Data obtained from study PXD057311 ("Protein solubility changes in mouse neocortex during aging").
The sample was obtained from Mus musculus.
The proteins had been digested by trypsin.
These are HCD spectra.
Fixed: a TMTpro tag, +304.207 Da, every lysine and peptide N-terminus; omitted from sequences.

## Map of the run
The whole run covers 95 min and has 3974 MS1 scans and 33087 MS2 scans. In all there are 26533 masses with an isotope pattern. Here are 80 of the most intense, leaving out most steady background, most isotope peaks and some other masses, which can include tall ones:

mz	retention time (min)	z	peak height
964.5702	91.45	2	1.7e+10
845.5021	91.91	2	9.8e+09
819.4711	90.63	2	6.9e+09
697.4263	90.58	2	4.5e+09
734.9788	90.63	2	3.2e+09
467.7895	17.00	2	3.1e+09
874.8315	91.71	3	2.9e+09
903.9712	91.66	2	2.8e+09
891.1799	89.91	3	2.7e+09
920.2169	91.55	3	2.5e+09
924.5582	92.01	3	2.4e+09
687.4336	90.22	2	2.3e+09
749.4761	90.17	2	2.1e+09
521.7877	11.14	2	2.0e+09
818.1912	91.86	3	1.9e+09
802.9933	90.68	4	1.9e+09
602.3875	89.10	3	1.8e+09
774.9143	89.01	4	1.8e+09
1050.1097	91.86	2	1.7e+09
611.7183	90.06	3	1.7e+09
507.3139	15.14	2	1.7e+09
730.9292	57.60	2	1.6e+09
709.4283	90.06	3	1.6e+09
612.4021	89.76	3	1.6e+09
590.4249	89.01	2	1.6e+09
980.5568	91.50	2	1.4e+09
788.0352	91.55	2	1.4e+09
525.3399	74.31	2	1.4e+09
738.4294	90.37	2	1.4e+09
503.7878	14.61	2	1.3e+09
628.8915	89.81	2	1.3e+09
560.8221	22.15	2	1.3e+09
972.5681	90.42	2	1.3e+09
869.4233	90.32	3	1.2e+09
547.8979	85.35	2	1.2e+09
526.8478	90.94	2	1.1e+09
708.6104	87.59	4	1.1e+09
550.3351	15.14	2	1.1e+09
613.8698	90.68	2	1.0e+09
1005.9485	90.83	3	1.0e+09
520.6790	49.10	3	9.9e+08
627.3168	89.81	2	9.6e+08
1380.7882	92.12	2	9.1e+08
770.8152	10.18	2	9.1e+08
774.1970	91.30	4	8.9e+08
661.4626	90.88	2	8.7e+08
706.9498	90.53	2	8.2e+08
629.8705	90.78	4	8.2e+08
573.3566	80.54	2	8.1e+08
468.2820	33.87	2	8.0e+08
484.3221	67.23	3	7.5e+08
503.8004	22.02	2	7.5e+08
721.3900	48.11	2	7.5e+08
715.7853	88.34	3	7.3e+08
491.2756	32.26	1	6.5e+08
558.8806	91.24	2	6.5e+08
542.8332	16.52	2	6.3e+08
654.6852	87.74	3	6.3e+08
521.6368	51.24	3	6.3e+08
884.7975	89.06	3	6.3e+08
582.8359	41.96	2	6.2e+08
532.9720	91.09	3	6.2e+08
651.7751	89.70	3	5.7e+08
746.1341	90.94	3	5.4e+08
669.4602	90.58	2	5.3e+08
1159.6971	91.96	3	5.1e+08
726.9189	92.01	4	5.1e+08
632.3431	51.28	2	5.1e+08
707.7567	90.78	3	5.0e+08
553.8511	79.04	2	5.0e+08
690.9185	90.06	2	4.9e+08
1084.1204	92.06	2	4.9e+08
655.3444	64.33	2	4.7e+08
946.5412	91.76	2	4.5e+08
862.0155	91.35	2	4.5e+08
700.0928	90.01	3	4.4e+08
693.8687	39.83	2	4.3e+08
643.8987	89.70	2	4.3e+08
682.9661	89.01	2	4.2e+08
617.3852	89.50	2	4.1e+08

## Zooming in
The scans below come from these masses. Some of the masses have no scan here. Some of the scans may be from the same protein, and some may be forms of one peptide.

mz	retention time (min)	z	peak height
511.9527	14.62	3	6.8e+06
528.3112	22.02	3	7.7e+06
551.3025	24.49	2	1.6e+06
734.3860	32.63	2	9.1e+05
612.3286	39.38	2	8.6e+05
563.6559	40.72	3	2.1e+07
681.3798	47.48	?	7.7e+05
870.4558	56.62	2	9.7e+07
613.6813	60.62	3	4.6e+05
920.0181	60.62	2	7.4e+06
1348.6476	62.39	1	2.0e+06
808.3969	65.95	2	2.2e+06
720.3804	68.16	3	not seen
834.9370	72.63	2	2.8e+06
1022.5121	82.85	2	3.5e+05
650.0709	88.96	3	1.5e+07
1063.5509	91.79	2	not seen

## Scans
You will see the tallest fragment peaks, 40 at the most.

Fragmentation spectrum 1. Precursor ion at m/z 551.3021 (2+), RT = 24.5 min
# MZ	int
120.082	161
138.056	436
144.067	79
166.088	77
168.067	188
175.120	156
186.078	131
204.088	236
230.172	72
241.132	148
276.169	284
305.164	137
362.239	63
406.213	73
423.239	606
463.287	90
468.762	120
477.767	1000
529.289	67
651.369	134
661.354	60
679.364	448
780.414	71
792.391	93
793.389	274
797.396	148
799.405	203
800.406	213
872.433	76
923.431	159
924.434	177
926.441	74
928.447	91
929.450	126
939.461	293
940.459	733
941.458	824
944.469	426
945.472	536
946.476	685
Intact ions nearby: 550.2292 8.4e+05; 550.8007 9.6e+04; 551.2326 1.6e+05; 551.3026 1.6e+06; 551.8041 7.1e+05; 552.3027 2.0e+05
Assignments: 166.088 y1, 423.239 y3, 362.239 b1, 463.287 b2, 679.364 b4, 780.414 b5, 468.762 b6++, 305.164 y2-NH3, 406.213 y3-NH3, 661.354 b4-H2O, 651.369 a4, 120.082 F immonium
Best match: GTSETRF
Match probability: 99%

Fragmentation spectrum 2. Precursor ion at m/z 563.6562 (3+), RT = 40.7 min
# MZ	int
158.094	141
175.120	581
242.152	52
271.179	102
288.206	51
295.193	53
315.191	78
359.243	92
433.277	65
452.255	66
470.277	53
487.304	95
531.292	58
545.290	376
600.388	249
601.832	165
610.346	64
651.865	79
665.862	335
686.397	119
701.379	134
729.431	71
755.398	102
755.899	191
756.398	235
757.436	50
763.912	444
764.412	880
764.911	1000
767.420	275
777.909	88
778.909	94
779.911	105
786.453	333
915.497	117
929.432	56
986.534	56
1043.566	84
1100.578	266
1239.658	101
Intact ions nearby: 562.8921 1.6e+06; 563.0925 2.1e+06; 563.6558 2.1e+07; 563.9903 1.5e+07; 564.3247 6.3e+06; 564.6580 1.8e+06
Assignments: 175.120 y1, 288.206 y2, 359.243 y3, 487.304 y4, 600.388 y5, 729.431 y6, 786.453 y7, 915.497 y8, 986.534 y9, 1043.566 y10, 1100.578 y11, 433.277 b1, 295.193 b2++, 452.255 b6++, 545.290 b8++, 601.832 b9++, 665.862 b10++, 701.379 b11++, 158.094 y1-NH3, 271.179 y2-NH3, 470.277 y4-NH3, 1239.658 y12-NH3, 315.191 b3-NH3++, 686.397 b4-NH3, 757.436 b5-NH3, 242.152 internal LQ
Best match: QRGGAEGELQALR
Match probability: 99%

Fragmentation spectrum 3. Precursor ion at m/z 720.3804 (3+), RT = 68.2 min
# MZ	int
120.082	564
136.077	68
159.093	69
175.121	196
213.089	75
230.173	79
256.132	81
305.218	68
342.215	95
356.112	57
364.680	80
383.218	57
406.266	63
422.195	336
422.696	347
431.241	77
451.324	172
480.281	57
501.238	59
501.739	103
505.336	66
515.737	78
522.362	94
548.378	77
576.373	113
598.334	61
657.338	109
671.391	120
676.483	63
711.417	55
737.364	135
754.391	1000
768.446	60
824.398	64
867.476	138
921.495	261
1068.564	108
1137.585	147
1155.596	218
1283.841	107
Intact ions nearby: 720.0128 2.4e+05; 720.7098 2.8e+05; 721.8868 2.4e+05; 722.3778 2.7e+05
Assignments: 175.121 y1, 431.241 y3, 657.338 y5, 754.391 y6, 867.476 y7, 406.266 b1, 505.336 b2, 576.373 b3, 921.495 b6, 1068.564 b7, 1155.596 b8, 737.364 y6-NH3, 1137.585 b8-H2O, 548.378 a3, 120.082 F immonium, 305.218 whole tag
Best match: TVATEDFSHLPPEQQR
Match probability: 99%

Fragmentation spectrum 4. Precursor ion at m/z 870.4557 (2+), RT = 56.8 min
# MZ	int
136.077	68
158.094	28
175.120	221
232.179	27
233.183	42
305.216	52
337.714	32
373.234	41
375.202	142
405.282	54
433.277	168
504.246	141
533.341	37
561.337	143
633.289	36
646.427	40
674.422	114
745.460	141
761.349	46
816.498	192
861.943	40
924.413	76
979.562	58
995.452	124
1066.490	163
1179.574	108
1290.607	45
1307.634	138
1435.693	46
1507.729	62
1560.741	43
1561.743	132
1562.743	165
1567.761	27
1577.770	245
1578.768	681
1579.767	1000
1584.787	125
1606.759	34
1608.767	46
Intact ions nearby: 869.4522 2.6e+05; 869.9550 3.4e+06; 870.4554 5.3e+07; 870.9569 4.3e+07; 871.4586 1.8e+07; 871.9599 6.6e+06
Assignments: 175.120 y1, 375.202 y3, 504.246 y4, 633.289 y5, 761.349 y6, 924.413 y7, 995.452 y8, 1066.490 y9, 1179.574 y10, 1307.634 y11, 433.277 b1, 561.337 b2, 674.422 b3, 745.460 b4, 816.498 b5, 979.562 b6, 158.094 y1-NH3, 1290.607 y11-NH3, 405.282 a1, 533.341 a2, 646.427 a3, 861.943 p-NH3++, 136.077 Y immonium, 305.216 whole tag
Best match: QQLAAYQEEAER
Match probability: 99%

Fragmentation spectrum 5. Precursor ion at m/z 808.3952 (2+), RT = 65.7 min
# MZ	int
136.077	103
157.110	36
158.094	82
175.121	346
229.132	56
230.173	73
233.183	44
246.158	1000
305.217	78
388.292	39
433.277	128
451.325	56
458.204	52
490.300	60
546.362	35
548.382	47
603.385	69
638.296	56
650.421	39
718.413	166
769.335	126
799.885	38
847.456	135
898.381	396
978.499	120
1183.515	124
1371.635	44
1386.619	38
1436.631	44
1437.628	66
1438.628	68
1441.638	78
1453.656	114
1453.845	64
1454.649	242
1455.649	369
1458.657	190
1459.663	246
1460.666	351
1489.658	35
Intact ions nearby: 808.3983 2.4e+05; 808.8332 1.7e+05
Assignments: 175.121 y1, 246.158 y2, 638.296 y5, 769.335 y6, 898.381 y7, 1183.515 y10, 433.277 b1, 490.300 b2, 603.385 b3, 718.413 b4, 847.456 b5, 978.499 b6, 157.110 y1-H2O, 158.094 y1-NH3, 229.132 y2-NH3, 458.204 y4-NH3, 799.885 p-NH3++, 136.077 Y immonium, 305.217 whole tag
Best match: QGLDEMYNDAR
Match probability: 99%

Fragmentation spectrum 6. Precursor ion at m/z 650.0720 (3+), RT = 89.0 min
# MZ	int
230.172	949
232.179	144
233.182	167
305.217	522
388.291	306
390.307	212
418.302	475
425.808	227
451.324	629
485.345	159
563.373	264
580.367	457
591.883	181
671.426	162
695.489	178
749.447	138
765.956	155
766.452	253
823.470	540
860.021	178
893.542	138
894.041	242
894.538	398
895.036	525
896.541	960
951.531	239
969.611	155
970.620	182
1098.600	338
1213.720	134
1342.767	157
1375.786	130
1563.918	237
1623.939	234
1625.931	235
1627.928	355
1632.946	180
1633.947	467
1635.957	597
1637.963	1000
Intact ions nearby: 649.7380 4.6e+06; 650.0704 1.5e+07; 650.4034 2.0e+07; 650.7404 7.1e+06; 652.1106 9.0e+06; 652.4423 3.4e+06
Assignments: 451.324 y1, 580.367 y2, 766.452 y3, 823.470 y4, 951.531 y5, 1098.600 y6, 765.956 y7++, 418.302 b1, 425.808 b2++, 563.373 b4++, 591.883 b5++, 749.447 b7++, 390.307 a1, 305.217 whole tag
Best match: LKFQGWEK
Match probability: 99%

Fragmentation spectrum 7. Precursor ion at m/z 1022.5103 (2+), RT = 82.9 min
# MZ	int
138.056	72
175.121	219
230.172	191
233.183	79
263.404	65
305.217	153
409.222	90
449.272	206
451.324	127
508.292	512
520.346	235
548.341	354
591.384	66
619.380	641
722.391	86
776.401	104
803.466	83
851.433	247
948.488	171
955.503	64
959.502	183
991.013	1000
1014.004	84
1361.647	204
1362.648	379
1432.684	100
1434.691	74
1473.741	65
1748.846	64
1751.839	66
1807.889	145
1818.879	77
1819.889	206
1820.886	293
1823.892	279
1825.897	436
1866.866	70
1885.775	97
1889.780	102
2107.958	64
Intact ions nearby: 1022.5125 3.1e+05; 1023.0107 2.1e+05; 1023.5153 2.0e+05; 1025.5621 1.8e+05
Assignments: 175.121 y1, 409.222 y3, 508.292 y4, 722.391 y6, 851.433 y7, 449.272 b2, 548.341 b3, 619.380 b4, 803.466 b6, 1361.647 y12-CH4SO, 1432.684 y13-CH4SO, 520.346 a3, 591.384 a4, 1014.004 p-NH3++, 305.217 whole tag
Best match: GSVAPSQM(ox)DEVDVFSR
Match probability: 99%

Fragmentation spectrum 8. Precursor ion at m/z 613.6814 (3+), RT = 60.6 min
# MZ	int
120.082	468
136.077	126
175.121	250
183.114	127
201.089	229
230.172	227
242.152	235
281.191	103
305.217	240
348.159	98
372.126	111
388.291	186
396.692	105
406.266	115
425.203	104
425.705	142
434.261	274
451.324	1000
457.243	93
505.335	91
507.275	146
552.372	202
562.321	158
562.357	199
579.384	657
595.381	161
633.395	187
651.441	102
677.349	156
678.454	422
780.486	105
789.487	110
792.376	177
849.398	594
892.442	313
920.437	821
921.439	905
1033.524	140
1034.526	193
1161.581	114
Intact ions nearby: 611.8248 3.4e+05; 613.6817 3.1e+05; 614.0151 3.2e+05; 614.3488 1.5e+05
Assignments: 451.324 y1, 579.384 y2, 678.454 y3, 434.261 b1, 562.321 b2, 677.349 b3, 792.376 b4, 849.398 b5, 920.437 b6, 1033.524 b7, 1161.581 b8, 562.357 y2-NH3, 789.487 y4-NH3, 406.266 a1, 892.442 a6, 242.152 internal LQ, 305.217 whole tag, 921.439 b6 13C
Best match: EQDDGALQVQK
Match probability: 99%

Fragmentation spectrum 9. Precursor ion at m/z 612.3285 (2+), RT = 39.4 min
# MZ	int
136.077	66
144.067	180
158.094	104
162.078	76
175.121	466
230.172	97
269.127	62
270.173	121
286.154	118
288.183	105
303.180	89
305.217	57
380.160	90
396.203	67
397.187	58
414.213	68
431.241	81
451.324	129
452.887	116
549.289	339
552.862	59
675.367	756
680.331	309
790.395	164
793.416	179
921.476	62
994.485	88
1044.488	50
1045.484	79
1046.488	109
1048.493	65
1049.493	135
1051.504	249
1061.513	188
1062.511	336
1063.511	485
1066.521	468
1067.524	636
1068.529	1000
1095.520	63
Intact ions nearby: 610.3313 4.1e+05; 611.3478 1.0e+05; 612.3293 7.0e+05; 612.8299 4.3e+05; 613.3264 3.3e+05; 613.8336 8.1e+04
Assignments: 175.121 y1, 303.180 y2, 431.241 y3, 675.367 y5, 790.395 y6, 549.289 b2, 680.331 b3, 793.416 b4, 921.476 b5, 158.094 y1-NH3, 286.154 y2-NH3, 414.213 y3-NH3, 305.217 whole tag
Best match: EDMLQQR
Match probability: 99%

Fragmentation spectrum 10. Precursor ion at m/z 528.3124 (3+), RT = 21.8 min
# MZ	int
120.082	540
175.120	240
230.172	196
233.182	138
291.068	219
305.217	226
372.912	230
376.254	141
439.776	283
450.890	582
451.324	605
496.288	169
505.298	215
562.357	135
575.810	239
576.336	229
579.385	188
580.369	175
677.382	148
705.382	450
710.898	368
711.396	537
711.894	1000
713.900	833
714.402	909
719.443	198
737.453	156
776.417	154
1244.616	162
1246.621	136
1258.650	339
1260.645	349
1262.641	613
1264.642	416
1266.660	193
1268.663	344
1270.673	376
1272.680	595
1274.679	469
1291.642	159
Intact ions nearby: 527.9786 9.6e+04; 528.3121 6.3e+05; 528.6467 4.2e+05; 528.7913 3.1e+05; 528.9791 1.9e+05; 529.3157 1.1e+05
Assignments: 451.324 y1, 580.369 y2, 439.776 y5++, 376.254 b1, 505.298 b2, 576.336 b3, 705.382 b4, 776.417 b5, 562.357 y2-H2O, 719.443 y3-NH3, 677.382 a4, 305.217 whole tag
Best match: AEAEAAREK
Match probability: 99%

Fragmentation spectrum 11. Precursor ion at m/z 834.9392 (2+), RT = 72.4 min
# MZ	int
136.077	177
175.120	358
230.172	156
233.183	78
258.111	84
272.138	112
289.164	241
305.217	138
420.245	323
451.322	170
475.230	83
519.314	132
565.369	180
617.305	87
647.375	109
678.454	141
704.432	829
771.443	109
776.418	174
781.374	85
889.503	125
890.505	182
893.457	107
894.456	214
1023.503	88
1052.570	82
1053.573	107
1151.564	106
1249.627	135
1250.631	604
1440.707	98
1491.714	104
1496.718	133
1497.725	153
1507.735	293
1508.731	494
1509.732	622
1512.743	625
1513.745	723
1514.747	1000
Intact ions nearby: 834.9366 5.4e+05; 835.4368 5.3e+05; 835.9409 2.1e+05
Assignments: 175.120 y1, 289.164 y2, 475.230 y4, 617.305 y6, 893.457 y8, 1249.627 y11, 420.245 b1, 519.314 b2, 647.375 b3, 776.418 b4, 889.503 b5, 1052.570 b6, 272.138 y2-NH3, 258.111 internal AGE, 136.077 Y immonium, 305.217 whole tag, 1053.573 b6 13C
Best match: DVQELYAAGENR
Match probability: 99%

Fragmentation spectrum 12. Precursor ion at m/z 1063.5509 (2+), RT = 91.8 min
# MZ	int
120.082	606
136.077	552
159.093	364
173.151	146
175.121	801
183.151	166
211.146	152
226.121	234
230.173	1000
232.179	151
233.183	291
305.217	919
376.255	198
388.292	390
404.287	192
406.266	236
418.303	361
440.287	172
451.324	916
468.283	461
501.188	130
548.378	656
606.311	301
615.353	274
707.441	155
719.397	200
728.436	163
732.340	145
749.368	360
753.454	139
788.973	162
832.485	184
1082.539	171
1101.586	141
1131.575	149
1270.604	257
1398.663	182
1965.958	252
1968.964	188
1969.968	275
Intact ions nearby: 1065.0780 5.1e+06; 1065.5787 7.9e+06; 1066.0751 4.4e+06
Assignments: 175.121 y1, 749.368 y7, 1082.539 y10, 1270.604 y12, 1398.663 y13, 468.283 b1, 615.353 b2, 728.436 b3, 1101.586 b7, 732.340 y7-NH3, 440.287 a1, 120.082 F immonium, 136.077 Y immonium, 305.217 whole tag
Best match: YFLQGMGYIPSASMTR
Match probability: 99%

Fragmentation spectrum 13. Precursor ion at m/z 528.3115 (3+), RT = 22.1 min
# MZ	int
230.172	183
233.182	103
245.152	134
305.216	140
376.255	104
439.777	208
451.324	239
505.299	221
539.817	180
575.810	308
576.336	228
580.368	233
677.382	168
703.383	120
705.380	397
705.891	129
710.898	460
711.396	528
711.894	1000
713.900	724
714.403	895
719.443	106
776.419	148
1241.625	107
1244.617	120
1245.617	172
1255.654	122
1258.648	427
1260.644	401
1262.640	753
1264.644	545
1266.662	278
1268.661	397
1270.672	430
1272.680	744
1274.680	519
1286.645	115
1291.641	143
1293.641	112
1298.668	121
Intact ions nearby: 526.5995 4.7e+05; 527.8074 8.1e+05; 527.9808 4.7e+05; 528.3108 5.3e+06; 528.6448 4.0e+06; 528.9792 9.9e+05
Same precursor as scan 10 and at about the same time. Recurring here: that scan's b1, b2, b3, b4, b5, y1, y2 and y5++.
Assignments: 451.324 y1, 580.368 y2, 439.777 y5++, 539.817 y7++, 376.255 b1, 505.299 b2, 576.336 b3, 705.380 b4, 776.419 b5, 719.443 y3-NH3, 677.382 a4, 305.216 whole tag
Best match: AEAEAAREK
Match probability: 99%

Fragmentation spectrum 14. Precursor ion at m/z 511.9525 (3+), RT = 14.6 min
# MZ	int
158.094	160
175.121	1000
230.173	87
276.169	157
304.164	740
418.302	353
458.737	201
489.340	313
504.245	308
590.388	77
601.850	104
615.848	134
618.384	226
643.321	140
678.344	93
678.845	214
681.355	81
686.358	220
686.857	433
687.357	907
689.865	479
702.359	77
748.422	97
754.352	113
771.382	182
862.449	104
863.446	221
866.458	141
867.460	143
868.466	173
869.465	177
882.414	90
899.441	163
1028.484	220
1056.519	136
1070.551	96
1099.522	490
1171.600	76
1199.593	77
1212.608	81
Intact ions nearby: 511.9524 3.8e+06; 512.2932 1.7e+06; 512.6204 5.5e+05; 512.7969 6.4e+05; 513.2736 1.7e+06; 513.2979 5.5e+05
Assignments: 175.121 y1, 304.164 y2, 504.245 y4, 458.737 y7++, 418.302 b1, 489.340 b2, 618.384 b3, 615.848 b8++, 158.094 y1-NH3, 643.321 y5-NH3, 771.382 y6-NH3, 899.441 y7-NH3, 1028.484 y8-NH3, 1099.522 y9-NH3, 590.388 a3
Best match: LAEQQRAEER
Match probability: 99%

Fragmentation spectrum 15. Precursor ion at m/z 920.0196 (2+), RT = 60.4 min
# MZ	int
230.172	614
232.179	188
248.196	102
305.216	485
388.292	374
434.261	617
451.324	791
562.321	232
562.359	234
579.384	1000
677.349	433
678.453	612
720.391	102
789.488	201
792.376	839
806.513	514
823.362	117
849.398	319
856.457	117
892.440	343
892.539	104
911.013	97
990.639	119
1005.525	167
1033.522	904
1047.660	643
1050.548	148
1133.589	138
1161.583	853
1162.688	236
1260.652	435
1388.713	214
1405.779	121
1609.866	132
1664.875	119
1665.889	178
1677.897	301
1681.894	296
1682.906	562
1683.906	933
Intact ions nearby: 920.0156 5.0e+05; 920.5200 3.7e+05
Same neutral mass as scan 8, in a different charge state and at about the same time. The peaks in common include scan 8's b3, b4, b5, b7, b8, y1, y2 and y3.
Assignments: 451.324 y1, 579.384 y2, 678.453 y3, 806.513 y4, 990.639 y6, 1047.660 y7, 1162.688 y8, 1405.779 y10, 434.261 b1, 562.321 b2, 677.349 b3, 792.376 b4, 849.398 b5, 1033.522 b7, 1161.583 b8, 1260.652 b9, 1388.713 b10, 562.359 y2-NH3, 789.488 y4-NH3, 1005.525 a7, 1133.589 a8, 911.013 p-H2O++, 305.216 whole tag
Best match: EQDDGALQVQK
Match probability: 99%

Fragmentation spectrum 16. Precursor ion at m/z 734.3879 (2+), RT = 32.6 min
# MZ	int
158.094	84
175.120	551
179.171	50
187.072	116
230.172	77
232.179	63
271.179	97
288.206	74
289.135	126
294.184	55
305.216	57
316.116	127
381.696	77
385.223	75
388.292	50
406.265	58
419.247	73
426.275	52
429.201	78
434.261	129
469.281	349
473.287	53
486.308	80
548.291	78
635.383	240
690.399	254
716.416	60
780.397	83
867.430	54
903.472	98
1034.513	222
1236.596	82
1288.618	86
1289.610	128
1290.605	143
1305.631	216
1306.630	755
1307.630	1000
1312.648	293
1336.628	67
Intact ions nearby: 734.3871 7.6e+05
Assignments: 175.120 y1, 288.206 y2, 473.287 y4, 903.472 y9, 1034.513 y10, 434.261 b1, 780.397 b5, 867.430 b6, 158.094 y1-NH3, 271.179 y2-NH3, 385.223 y3-NH3, 406.265 a1, 305.216 whole tag
Best match: EMGSASQANIR
Match probability: 99%

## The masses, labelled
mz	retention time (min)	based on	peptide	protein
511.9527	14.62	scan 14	LAEQQRAEER	Plec
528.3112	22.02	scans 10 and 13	AEAEAAREK	Plec
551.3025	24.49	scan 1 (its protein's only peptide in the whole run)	GTSETRF	Tmem200a (rests on one peptide)
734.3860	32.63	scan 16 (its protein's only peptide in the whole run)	EMGSASQANIR	Heatr1 (rests on one peptide)
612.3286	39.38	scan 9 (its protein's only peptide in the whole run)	EDMLQQR	Arhgef18 (rests on one peptide)
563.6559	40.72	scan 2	QRGGAEGELQALR	Plec
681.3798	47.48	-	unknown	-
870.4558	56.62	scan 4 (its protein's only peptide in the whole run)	QQLAAYQEEAER	Homer1 (rests on one peptide)
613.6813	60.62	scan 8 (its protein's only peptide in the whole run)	EQDDGALQVQK	Mtmr12 (rests on one peptide)
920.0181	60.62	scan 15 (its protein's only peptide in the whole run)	EQDDGALQVQK	Mtmr12 (rests on one peptide)
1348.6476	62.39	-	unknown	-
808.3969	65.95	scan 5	QGLDEMYNDAR	Rufy2
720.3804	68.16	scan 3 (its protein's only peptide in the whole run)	TVATEDFSHLPPEQQR	Trip10 (rests on one peptide)
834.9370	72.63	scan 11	DVQELYAAGENR	Anxa11
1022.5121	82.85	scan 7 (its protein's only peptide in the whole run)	GSVAPSQM(ox)DEVDVFSR	Aak1 (rests on one peptide)
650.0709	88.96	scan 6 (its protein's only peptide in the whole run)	LKFQGWEK	Ptprz1 (rests on one peptide)
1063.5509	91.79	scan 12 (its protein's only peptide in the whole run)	YFLQGMGYIPSASMTR	Ndrg3 (rests on one peptide)

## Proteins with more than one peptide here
- Scans 2, 10, 13 and 14: 3 peptides of Plectin (Plec, Q9QXS1). These scans cover residues 1495-1504, 1612-1624 and 1668-1676 of its 4691 residues.